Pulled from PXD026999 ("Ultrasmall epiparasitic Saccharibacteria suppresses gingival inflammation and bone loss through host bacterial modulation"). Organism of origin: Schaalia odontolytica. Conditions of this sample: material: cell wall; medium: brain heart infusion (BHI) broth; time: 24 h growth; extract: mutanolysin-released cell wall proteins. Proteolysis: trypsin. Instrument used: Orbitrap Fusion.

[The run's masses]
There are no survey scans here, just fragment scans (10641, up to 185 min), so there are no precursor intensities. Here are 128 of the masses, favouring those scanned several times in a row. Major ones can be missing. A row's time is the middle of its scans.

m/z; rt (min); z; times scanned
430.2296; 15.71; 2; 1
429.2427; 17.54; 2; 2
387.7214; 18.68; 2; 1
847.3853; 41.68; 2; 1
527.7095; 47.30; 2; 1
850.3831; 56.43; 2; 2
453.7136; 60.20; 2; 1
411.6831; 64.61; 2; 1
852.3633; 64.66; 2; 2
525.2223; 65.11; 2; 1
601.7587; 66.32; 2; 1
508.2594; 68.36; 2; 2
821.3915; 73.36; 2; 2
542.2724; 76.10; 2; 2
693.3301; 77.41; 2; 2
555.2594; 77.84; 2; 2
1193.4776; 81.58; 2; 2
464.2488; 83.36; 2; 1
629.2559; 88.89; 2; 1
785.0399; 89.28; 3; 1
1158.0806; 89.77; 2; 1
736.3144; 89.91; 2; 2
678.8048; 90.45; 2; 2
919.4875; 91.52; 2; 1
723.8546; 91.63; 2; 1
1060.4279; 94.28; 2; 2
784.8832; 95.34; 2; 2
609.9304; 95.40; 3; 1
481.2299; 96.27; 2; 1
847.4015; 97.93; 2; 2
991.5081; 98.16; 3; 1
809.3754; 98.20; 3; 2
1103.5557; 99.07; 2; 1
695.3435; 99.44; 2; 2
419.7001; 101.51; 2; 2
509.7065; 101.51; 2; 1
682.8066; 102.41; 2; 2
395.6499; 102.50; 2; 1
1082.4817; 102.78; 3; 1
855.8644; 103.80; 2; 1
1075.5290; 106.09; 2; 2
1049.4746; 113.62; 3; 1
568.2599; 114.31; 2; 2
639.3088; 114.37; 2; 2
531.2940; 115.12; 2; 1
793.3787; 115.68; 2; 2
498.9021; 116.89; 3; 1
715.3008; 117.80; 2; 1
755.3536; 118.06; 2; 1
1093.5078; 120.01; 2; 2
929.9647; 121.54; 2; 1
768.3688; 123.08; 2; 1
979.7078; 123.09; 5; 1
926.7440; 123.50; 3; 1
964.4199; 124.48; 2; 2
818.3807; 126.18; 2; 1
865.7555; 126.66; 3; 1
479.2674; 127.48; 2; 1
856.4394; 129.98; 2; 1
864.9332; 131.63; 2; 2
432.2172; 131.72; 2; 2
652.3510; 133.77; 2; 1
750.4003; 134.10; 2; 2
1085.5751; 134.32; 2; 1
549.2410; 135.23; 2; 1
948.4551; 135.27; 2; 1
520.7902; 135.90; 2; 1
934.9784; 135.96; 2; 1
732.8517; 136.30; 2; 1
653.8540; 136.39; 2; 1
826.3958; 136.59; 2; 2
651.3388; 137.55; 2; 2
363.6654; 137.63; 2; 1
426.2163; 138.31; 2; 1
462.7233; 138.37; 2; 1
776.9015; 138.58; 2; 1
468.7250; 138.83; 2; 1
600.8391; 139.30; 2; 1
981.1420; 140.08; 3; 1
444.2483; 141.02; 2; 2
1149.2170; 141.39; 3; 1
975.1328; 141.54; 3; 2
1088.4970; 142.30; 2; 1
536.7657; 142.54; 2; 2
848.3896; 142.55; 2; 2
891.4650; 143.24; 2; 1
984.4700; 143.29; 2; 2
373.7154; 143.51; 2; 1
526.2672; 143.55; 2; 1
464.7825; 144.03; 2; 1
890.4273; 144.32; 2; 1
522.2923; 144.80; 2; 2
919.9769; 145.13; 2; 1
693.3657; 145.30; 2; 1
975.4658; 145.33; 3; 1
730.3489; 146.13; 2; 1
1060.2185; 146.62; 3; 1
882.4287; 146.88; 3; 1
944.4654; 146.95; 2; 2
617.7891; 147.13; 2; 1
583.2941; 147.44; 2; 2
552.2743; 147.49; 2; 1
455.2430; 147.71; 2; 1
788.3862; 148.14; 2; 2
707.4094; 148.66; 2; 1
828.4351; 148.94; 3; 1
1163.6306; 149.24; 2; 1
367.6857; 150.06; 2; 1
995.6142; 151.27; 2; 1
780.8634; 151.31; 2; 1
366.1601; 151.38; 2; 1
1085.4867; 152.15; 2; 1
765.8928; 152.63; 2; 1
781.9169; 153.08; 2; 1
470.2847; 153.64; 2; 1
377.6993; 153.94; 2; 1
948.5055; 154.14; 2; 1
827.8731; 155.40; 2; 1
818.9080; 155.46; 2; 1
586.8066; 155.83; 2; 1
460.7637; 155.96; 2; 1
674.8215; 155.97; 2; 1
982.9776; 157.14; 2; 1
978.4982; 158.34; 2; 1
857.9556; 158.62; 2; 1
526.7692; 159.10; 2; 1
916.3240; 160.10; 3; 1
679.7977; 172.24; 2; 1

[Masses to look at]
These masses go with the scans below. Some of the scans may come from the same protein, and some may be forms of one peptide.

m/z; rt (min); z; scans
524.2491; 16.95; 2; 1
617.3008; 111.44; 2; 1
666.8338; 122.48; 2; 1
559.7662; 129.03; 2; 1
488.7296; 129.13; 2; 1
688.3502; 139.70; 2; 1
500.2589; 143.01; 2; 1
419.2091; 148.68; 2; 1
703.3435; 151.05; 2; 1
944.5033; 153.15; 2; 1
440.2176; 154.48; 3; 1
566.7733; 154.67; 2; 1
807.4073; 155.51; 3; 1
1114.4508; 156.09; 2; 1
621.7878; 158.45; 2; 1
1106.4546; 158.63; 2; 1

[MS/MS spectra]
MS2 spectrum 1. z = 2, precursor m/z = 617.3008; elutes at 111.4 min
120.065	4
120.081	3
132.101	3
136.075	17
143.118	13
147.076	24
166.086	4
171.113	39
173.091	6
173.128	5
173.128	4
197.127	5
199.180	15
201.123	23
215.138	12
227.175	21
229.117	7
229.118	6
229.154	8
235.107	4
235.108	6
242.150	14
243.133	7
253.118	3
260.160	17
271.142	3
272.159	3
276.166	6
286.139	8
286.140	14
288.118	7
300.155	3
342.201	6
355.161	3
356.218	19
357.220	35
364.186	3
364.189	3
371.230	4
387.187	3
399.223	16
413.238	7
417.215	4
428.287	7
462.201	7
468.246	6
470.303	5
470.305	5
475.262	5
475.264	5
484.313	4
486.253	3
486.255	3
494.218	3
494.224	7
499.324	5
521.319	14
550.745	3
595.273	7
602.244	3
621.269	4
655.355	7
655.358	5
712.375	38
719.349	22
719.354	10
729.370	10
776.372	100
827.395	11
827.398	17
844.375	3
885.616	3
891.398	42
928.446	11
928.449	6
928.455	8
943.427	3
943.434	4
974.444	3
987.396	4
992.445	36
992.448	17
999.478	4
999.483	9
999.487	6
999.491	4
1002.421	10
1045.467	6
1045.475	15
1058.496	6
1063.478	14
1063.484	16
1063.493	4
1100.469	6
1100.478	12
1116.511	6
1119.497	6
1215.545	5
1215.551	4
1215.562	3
Assignment: VAATDGPM[Oxidation]AQTR (confidence 99%)
Interpreted peaks: 276.17 is y2, 475.26 is y4, 719.35 is y6, 776.37 is y7, 891.40 is y8, 992.45 is y9, 1063.48 is y10, 171.11 is b2, 242.15 is b3, 655.36 is y6-64, 712.38 is y7-64, 827.40 is y8-64, 928.45 is y9-64, 974.44 is y9-18, 999.48 is y10-64, 1045.48 is y10-18, 1116.51 is y11-18, 143.12 is a2, 288.12 is ATD internal

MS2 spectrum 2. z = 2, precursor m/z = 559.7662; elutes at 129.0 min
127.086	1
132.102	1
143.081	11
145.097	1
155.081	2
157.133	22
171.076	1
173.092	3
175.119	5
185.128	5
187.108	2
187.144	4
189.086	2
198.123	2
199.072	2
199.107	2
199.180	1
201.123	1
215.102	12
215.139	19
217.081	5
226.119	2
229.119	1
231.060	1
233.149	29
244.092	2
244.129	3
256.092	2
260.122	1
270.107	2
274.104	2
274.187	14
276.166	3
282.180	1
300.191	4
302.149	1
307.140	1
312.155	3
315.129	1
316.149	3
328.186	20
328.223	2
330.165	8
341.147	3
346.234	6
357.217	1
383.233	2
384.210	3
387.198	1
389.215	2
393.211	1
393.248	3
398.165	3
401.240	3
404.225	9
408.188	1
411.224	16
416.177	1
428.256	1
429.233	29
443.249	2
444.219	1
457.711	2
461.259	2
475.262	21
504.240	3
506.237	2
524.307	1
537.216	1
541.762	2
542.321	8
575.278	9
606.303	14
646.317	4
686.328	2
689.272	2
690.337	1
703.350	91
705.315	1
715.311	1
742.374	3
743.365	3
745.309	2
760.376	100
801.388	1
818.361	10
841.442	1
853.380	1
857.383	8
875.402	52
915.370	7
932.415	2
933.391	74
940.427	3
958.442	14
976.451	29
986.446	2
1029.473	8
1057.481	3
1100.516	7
Assignment: AATDGPMAQTR (confidence 99%)
Interpreted peaks: 175.12 is y1, 276.17 is y2, 404.23 is y3, 475.26 is y4, 606.30 is y5, 703.35 is y6, 760.38 is y7, 875.40 is y8, 976.45 is y9, 143.08 is b2, 244.13 is b3, 416.18 is b5, 715.31 is b8, 387.20 is y3-17, 686.33 is y6-17, 958.44 is y9-18, 1029.47 is y10-18, 226.12 is b3-18, 341.15 is b4-18, 398.17 is b5-18, 127.09 is GP-28 internal, 145.10 is AT-28 internal, 155.08 is GP internal, 173.09 is AT internal, 189.09 is TD-28 internal, 199.07 is TD-18 internal, 217.08 is TD internal, 256.09 is TDG-18 internal, 270.11 is DGP internal, 274.10 is TDG internal

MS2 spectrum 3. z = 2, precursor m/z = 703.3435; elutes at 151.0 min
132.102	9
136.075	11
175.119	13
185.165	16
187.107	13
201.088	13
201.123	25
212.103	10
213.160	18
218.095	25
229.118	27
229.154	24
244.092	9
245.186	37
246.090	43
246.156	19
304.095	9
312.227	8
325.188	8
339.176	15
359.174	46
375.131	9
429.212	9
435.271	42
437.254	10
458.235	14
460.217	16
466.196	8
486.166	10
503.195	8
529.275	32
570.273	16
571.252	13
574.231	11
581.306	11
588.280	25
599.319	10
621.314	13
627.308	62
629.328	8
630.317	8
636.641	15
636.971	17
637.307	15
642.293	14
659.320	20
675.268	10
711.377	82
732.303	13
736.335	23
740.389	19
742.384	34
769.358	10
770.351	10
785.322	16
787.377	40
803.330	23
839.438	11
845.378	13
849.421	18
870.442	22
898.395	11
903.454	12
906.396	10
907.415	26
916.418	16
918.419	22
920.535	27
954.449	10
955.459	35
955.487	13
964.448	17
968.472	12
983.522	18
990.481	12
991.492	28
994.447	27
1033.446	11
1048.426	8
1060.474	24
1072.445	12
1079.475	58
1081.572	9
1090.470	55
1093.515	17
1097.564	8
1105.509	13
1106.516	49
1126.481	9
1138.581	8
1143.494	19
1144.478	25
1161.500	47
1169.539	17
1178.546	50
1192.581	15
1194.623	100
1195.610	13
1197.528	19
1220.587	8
Assignment: NMITGAAQMDGAIL (confidence 99%)
Interpreted peaks: 132.10 is y1, 245.19 is y2, 246.09 is b2, 359.17 is b3, 460.22 is b4, 588.28 is b6, 659.32 is b7, 787.38 is b8, 918.42 is b9, 1033.45 is b10, 1090.47 is b11, 1161.50 is b12, 570.27 is b6-18, 571.25 is b6-17, 642.29 is b7-17, 769.36 is b8-18, 770.35 is b8-17, 1072.45 is b11-18, 1143.49 is b12-18, 1144.48 is b12-17, 218.10 is a2, 244.09 is DGA internal, 304.10 is MDG internal, 375.13 is QMD internal

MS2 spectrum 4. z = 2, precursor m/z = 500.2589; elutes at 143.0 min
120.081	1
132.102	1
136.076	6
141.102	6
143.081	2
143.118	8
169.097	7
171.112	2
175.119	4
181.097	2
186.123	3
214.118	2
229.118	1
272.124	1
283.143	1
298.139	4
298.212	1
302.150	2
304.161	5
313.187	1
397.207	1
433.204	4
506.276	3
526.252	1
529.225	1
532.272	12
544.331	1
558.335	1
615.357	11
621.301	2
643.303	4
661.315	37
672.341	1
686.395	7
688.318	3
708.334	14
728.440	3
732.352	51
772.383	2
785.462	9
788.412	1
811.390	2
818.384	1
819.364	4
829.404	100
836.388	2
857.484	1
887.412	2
Assignment: GLPAEVEER (confidence 99%)
Interpreted peaks: 175.12 is y1, 304.16 is y2, 433.20 is y3, 532.27 is y4, 661.32 is y5, 732.35 is y6, 829.40 is y7, 171.11 is b2, 643.30 is y5-18, 811.39 is y7-18, 143.12 is a2, 141.10 is PA-28 internal, 169.10 is PA internal, 229.12 is EV internal, 298.14 is PAE internal, 397.21 is PAEV internal, 526.25 is PAEVE internal

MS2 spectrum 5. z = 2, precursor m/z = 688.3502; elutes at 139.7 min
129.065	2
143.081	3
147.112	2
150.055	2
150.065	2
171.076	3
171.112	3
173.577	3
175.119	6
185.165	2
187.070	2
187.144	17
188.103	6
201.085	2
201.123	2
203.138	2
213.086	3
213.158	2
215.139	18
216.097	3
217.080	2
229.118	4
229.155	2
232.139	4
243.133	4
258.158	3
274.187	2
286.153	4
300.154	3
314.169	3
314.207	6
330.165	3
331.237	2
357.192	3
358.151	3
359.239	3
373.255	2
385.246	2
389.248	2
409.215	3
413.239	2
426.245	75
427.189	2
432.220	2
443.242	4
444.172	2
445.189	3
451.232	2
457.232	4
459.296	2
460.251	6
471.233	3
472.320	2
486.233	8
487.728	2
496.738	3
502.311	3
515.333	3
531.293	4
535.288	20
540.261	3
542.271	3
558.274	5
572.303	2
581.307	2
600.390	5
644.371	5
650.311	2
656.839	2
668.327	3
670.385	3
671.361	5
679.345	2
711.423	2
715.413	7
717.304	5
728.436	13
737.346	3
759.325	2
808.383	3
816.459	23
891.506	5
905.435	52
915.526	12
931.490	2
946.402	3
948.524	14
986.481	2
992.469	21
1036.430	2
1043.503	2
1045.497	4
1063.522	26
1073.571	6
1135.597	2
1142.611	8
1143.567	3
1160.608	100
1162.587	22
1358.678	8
Assignment: NTPDGYQQVVVR (confidence 99%)
Interpreted peaks: 175.12 is y1, 274.19 is y2, 373.26 is y3, 472.32 is y4, 600.39 is y5, 728.44 is y6, 891.51 is y7, 948.52 is y8, 1160.61 is y10, 216.10 is b2, 711.42 is y6-17, 931.49 is y8-17, 1142.61 is y10-18, 1143.57 is y10-17, 572.30 is y10-17^2+, 188.10 is a2, 679.35 is prec-18^2+

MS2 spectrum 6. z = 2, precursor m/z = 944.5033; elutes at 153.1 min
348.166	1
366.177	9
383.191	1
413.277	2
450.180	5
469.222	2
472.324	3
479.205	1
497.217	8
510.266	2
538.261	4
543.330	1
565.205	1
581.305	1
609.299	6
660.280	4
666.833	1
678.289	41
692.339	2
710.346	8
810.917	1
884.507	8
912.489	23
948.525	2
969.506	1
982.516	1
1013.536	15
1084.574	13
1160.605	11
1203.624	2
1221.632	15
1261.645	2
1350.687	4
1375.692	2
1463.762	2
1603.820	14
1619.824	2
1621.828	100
Compared with scan 5, this peptide measures about 512.31 Da heavier. The peaks in common include that scan's y4, y8 and y10.
Assignment: AIGTGLNTPDGYQQVVVR (confidence 90%)
Interpreted peaks: 472.32 is y4, 948.53 is y8, 1160.61 is y10, 1261.65 is y11, 1375.69 is y12

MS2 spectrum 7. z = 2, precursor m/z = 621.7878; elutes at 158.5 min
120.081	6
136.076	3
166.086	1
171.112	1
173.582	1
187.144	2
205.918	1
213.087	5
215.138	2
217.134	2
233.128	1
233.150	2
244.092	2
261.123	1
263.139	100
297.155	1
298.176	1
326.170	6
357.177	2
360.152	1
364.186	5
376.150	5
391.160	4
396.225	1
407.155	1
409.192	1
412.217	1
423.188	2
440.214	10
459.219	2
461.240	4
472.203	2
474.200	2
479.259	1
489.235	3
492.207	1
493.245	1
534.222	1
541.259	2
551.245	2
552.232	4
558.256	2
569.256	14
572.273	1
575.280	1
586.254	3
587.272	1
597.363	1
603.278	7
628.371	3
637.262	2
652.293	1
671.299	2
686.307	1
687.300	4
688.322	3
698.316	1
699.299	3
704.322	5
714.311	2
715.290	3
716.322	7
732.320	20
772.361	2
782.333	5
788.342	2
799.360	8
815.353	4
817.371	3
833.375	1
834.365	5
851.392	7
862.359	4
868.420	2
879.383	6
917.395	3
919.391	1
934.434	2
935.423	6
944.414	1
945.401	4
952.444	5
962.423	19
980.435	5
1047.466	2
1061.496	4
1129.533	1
Assignment: YPDLNEFTPF (confidence 99%)
Interpreted peaks: 166.09 is y1, 263.14 is y2, 364.19 is y3, 261.12 is b2, 376.15 is b3, 489.24 is b4, 603.28 is b5, 732.32 is b6, 879.38 is b7, 980.44 is b8, 493.25 is y4-18, 1061.50 is y9-18, 586.25 is b5-17, 714.31 is b6-18, 715.29 is b6-17, 862.36 is b7-17, 962.42 is b8-18, 233.13 is a2, 461.24 is a4, 575.28 is a5, 704.32 is a6, 851.39 is a7, 952.44 is a8, 213.09 is PD internal, 244.09 is NE internal, 326.17 is PDL internal, 357.18 is LNE internal, 391.16 is NEF internal, 440.21 is PDLN internal, 472.20 is DLNE internal, 492.21 is NEFT internal, 569.26 is PDLNE internal, 716.32 is PDLNEF internal, 120.08 is imm(F), 136.08 is imm(Y)

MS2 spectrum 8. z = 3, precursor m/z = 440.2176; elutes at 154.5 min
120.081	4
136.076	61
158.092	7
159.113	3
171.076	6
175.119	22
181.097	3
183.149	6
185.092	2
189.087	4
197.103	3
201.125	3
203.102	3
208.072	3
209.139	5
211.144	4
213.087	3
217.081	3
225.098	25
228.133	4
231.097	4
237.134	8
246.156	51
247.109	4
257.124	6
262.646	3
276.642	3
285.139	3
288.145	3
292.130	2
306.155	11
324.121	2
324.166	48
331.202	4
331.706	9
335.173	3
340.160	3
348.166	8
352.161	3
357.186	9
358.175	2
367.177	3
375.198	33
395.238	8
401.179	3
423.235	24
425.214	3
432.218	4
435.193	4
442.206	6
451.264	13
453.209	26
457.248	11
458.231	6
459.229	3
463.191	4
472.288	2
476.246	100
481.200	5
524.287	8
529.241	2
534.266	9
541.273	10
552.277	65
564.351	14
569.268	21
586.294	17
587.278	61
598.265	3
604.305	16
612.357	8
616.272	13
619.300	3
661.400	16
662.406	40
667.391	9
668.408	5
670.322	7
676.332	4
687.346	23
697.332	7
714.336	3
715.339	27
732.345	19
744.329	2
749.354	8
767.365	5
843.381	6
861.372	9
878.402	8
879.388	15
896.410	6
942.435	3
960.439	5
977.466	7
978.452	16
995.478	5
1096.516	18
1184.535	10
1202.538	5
Assignment: VSHVEYQTEAR (confidence 99%)
Interpreted peaks: 175.12 is y1, 246.16 is y2, 375.20 is y3, 476.25 is y4, 604.31 is y5, 767.37 is y6, 896.41 is y7, 995.48 is y8, 324.17 is b3, 423.24 is b4, 552.28 is b5, 276.64 is b5^2+, 715.34 is b6, 358.18 is b6^2+, 158.09 is y1-17, 357.19 is y3-18, 458.23 is y4-18, 586.29 is y5-18, 587.28 is y5-17, 749.35 is y6-18, 878.40 is y7-18, 879.39 is y7-17, 977.47 is y8-18, 978.45 is y8-17, 1202.54 is y10-17, 306.16 is b3-18, 534.27 is b5-18, 697.33 is b6-18, 159.11 is a2, 395.24 is a4, 687.35 is a6, 197.10 is SH-28 internal, 203.10 is TE-28 internal, 209.14 is HV-28 internal, 213.09 is TE-18 internal, 225.10 is SH internal, 231.10 is TE internal, 237.13 is HV internal, 292.13 is YQ internal, 453.21 is SHVE internal, 529.24 is HVEY internal, 136.08 is imm(Y)

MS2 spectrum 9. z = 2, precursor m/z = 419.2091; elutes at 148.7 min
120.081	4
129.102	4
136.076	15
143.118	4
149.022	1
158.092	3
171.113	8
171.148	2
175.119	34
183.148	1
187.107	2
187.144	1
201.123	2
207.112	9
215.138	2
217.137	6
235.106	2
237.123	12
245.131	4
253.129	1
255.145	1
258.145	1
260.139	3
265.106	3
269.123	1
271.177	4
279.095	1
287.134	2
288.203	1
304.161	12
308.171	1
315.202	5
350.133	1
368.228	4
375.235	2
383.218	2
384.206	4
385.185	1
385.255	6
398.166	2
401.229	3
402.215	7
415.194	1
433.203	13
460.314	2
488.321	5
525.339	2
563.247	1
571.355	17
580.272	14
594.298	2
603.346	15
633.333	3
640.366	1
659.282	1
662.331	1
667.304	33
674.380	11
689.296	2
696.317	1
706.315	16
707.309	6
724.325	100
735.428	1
Assignment: LGSFEER (confidence 99%)
Interpreted peaks: 175.12 is y1, 304.16 is y2, 433.20 is y3, 580.27 is y4, 667.30 is y5, 724.33 is y6, 171.11 is b2, 258.15 is b3, 158.09 is y1-17, 287.13 is y2-17, 415.19 is y3-18, 563.25 is y4-17, 706.32 is y6-18, 143.12 is a2, 207.11 is SF-28 internal, 235.11 is SF internal, 120.08 is imm(F)

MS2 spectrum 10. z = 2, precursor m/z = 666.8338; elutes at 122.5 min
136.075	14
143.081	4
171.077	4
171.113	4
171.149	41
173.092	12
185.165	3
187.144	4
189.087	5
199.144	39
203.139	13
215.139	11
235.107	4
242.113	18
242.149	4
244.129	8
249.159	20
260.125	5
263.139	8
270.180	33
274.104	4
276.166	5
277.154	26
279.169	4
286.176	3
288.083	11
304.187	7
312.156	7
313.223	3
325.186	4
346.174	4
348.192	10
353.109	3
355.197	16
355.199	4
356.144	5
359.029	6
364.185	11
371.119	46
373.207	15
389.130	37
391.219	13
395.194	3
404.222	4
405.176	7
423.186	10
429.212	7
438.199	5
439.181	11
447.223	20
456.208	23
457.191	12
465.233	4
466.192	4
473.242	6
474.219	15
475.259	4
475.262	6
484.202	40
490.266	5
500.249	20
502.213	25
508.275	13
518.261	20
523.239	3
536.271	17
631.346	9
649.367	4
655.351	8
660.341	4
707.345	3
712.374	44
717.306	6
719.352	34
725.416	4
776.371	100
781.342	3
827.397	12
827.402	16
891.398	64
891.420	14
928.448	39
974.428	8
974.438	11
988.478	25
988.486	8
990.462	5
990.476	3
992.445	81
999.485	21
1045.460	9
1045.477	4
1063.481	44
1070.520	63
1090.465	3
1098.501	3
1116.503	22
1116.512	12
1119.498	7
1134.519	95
Relative to scan 1, the neutral mass is about 99.07 Da heavier. Recurring here: that scan's y2, y4, y6, y7, y8, y9 and y10. Shifted by that mass: scan 1's b2 to 270.18 (b3 here).
Assignment: VVAATDGPM[Oxidation]AQTR (confidence 99%)
Interpreted peaks: 276.17 is y2, 404.22 is y3, 475.26 is y4, 719.35 is y6, 776.37 is y7, 891.40 is y8, 992.45 is y9, 1063.48 is y10, 1134.52 is y11, 199.14 is b2, 270.18 is b3, 655.35 is y6-64, 712.37 is y7-64, 827.40 is y8-64, 928.45 is y9-64, 974.44 is y9-18, 999.49 is y10-64, 1045.48 is y10-18, 523.24 is y10-18^2+, 1070.52 is y11-64, 1116.51 is y11-18, 171.15 is a2, 242.15 is VAA internal, 244.13 is AAT internal, 274.10 is TDG internal

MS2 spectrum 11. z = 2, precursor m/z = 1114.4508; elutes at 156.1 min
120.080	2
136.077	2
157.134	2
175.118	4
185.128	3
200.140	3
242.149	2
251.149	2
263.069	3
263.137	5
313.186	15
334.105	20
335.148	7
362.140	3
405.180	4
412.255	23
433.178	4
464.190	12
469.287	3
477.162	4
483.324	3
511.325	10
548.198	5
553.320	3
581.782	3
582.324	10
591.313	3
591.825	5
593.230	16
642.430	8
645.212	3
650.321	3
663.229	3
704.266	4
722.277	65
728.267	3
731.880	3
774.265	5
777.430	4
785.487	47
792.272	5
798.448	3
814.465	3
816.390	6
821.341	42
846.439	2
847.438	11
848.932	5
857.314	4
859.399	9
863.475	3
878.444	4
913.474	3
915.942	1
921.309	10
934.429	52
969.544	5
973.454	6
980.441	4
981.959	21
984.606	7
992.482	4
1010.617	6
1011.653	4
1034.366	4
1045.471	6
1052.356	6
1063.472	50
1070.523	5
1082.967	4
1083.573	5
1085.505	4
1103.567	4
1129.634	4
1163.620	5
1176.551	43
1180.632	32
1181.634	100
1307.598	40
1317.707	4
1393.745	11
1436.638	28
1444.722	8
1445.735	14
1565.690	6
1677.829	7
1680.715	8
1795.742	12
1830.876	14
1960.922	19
Assignment: SDMVDDEEMLELVEEEC[Carbamidomethyl]R (confidence 85%); ADM[Oxidation]VDDEEMLELVEEEC[Carbamidomethyl]R (confidence 5%)
Interpreted peaks (first sequence): 175.12 is y1, 335.15 is y2, 464.19 is y3, 593.23 is y4, 722.28 is y5, 821.34 is y6, 934.43 is y7, 1063.47 is y8, 1176.55 is y9, 1307.60 is y10, 1436.64 is y11, 1565.69 is y12, 1680.72 is y13, 1795.74 is y14, 334.11 is b3, 433.18 is b4, 548.20 is b5, 663.23 is b6, 792.27 is b7, 921.31 is b8, 1052.36 is b9, 704.27 is y5-18, 1045.47 is y8-18, 645.21 is b6-18, 774.27 is b7-18, 405.18 is a4

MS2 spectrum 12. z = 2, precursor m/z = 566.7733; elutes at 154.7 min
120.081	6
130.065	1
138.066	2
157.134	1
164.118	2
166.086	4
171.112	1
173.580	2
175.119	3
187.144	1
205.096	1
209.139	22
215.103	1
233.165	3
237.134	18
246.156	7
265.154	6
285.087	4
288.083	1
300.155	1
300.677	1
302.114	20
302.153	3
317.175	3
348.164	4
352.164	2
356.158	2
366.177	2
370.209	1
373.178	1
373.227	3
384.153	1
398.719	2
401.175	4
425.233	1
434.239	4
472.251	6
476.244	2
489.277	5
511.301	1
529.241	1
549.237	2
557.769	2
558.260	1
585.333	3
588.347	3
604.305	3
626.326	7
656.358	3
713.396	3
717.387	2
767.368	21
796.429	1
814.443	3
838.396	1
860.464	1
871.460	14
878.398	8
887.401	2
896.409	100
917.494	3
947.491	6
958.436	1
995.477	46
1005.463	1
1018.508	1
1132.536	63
Relative to scan 8, this peptide measures about 186.10 Da lighter. Shared peaks include that scan's y1, y2, y4, y5, y6, y7 and y8. Shifted by that mass: that scan's b4 to 237.13 (b2 here), b5 to 366.18 (b3 here), b6 to 529.24 (b4 here).
Assignment: HVEYQTEAR (confidence 99%)
Interpreted peaks: 175.12 is y1, 246.16 is y2, 476.24 is y4, 604.31 is y5, 767.37 is y6, 896.41 is y7, 995.48 is y8, 237.13 is b2, 366.18 is b3, 529.24 is b4, 878.40 is y7-18, 348.16 is b3-18, 209.14 is a2, 557.77 is prec-18^2+, 558.26 is prec-17^2+, 1132.54 is prec

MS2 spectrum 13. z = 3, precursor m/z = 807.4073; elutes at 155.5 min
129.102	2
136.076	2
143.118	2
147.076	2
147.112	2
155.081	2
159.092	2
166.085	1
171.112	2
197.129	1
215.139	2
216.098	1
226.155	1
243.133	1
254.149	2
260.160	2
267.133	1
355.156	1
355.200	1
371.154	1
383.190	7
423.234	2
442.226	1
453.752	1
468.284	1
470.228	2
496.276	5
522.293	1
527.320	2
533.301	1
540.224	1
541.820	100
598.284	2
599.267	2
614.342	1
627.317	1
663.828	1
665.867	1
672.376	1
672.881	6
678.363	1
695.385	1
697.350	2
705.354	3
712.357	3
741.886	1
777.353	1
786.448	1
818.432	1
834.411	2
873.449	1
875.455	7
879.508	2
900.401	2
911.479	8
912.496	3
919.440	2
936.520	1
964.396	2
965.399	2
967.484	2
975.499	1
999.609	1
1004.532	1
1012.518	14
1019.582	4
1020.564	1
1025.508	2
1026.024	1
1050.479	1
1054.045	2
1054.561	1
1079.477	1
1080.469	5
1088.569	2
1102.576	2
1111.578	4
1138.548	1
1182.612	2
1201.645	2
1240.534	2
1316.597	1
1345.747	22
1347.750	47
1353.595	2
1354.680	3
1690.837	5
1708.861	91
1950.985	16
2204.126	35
Assignment: TDPGVEIPEQATAVHGITTEQAR (confidence 99%)
Interpreted peaks: 705.35 is y6, 818.43 is y7, 875.46 is y8, 1012.52 is y9, 1111.58 is y10, 1182.61 is y11, 1354.68 is y13, 741.89 is y14^2+, 1708.86 is y16, 911.48 is y17^2+, 1950.99 is y18, 1054.05 is y20^2+, 2204.13 is y21, 1102.58 is y21^2+, 371.15 is b4, 470.23 is b5, 599.27 is b6, 712.36 is b7, 1690.84 is y16-18, 967.48 is y18-17^2+, 143.12 is AV-28 internal, 155.08 is PG internal, 171.11 is AV internal, 197.13 is IT-18 internal, 215.14 is IT internal, 243.13 is EI internal, 254.15 is PGV internal, 383.19 is PGVE internal, 496.28 is PGVEI internal, 598.28 is PEQATA internal

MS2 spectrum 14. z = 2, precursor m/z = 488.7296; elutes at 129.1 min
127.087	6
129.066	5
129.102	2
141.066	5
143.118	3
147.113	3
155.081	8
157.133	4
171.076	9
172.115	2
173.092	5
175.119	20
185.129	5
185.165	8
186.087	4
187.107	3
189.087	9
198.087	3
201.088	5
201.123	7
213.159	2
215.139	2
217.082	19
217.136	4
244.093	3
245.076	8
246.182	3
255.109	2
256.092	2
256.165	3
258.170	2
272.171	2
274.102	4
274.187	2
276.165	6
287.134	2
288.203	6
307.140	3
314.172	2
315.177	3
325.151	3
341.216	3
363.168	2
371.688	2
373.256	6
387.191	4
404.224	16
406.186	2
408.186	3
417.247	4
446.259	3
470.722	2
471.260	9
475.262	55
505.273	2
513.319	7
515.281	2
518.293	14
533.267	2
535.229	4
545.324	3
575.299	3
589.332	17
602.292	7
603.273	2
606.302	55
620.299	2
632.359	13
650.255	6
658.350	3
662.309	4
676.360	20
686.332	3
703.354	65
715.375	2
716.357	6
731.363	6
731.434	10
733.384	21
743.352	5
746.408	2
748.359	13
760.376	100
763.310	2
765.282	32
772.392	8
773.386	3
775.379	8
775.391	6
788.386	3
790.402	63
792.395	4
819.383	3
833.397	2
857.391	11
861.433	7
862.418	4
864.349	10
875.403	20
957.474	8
Against scan 2, the neutral mass is about 142.07 Da lighter. The peaks in common include that scan's y1, y2, y3, y4, y5, y6, y7 and y8. Shifted by that mass: that scan's b5 to 274.10 (b3 here).
Assignment: TDGPMAQTR (confidence 99%)
Interpreted peaks: 175.12 is y1, 276.17 is y2, 404.22 is y3, 475.26 is y4, 606.30 is y5, 703.35 is y6, 760.38 is y7, 875.40 is y8, 217.08 is b2, 274.10 is b3, 686.33 is y6-17, 743.35 is y7-17, 371.69 is y7-18^2+, 857.39 is y8-18, 256.09 is b3-18, 189.09 is a2, 127.09 is GP-28 internal, 155.08 is GP internal

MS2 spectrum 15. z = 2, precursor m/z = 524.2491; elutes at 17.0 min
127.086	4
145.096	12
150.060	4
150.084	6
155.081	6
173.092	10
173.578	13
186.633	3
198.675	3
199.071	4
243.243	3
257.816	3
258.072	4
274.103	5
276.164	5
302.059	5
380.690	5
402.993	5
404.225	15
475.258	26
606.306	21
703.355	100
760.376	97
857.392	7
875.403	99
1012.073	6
Against scan 2, this peptide measures about 71.03 Da lighter. Shared peaks include that scan's y2, y3, y4, y5, y6, y7 and y8. Shifted by that mass: scan 2's b3 to 173.09 (b2 here).
Assignment: ATDGPMAQTR (confidence 99%)
Interpreted peaks: 276.16 is y2, 404.23 is y3, 475.26 is y4, 606.31 is y5, 703.36 is y6, 760.38 is y7, 380.69 is y7^2+, 875.40 is y8, 173.09 is b2, 857.39 is y8-18, 155.08 is b2-18, 145.10 is a2, 274.10 is TDG internal

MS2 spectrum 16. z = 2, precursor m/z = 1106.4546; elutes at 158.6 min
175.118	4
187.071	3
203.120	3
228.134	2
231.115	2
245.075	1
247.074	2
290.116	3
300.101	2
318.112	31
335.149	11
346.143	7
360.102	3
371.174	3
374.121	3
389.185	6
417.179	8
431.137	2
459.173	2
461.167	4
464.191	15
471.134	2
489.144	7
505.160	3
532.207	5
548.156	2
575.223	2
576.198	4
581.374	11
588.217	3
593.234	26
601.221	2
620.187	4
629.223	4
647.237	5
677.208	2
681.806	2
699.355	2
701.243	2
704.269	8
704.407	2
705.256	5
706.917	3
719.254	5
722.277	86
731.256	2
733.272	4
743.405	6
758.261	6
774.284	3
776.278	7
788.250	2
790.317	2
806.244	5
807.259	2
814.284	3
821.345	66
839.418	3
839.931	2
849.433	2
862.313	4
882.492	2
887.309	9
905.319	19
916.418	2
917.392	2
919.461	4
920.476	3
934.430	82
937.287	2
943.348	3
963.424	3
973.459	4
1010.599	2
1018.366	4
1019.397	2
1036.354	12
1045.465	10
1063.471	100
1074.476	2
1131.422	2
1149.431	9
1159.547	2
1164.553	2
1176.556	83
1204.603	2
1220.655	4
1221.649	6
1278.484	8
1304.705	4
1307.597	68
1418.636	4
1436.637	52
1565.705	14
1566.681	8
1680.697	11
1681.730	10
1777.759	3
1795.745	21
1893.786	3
Assignment: ADMVDDEEMLELVEEEC[Carbamidomethyl]R (confidence 99%)
Interpreted peaks: 175.12 is y1, 335.15 is y2, 464.19 is y3, 593.23 is y4, 722.28 is y5, 821.35 is y6, 934.43 is y7, 1063.47 is y8, 1176.56 is y9, 1307.60 is y10, 1436.64 is y11, 1680.70 is y13, 1795.75 is y14, 187.07 is b2, 318.11 is b3, 417.18 is b4, 532.21 is b5, 647.24 is b6, 776.28 is b7, 905.32 is b8, 1036.35 is b9, 1278.48 is b11, 575.22 is y4-18, 704.27 is y5-18, 705.26 is y5-17, 916.42 is y7-18, 1045.47 is y8-18, 1418.64 is y11-18, 300.10 is b3-18, 629.22 is b6-18, 758.26 is b7-18, 887.31 is b8-18, 290.12 is a3, 389.19 is a4, 203.12 is MV-28 internal, 231.12 is MV internal, 245.08 is DE internal, 247.07 is DM internal, 346.14 is DMV internal, 360.10 is DDE internal, 374.12 is DEE internal, 459.17 is VDDE internal, 461.17 is DMVD internal, 489.14 is DDEE internal, 505.16 is DEEM internal

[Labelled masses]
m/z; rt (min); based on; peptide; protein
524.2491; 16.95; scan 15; ATDGPMAQTR; tuf
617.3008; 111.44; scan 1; VAATDGPM[Oxidation]AQTR; tuf
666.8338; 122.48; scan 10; VVAATDGPM[Oxidation]AQTR; tuf
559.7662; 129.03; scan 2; AATDGPMAQTR; tuf
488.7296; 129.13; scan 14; TDGPMAQTR; tuf
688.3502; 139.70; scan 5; NTPDGYQQVVVR; aspA
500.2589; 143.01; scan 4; GLPAEVEER; purB
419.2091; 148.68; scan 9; LGSFEER; DNA polymerase III subunit epsilon (A0A857A5K9)
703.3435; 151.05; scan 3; NMITGAAQMDGAIL; tuf
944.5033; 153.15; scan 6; AIGTGLNTPDGYQQVVVR; aspA
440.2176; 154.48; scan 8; VSHVEYQTEAR; tuf
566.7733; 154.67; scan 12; HVEYQTEAR; tuf
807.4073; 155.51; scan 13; TDPGVEIPEQATAVHGITTEQAR; DNA polymerase III subunit epsilon (A0A857A5K9)
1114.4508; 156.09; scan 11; SDMVDDEEMLELVEEEC[Carbamidomethyl]R; -
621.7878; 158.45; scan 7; YPDLNEFTPF; tuf
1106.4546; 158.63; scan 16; ADMVDDEEMLELVEEEC[Carbamidomethyl]R; tuf

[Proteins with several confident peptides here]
- Scans 1, 2, 3, 7, 8, 10, 12, 14, 15 and 16: 10 peptides of Elongation factor Tu (tuf, A0A0V8RY98). These scans cover residues 40-49, 67-77, 93-119 and 140-157 of its 395 residues.
- Scans 5 and 6: 2 peptides of Aspartate ammonia-lyase (aspA, A0A0V8RTH7). These scans cover residues 231-248 of its 470 residues.
- Scans 9 and 13: 2 peptides of DNA polymerase III subunit epsilon (FOC40_03340, A0A857A5K9). These scans cover residues 54-76 and 124-130 of its 250 residues.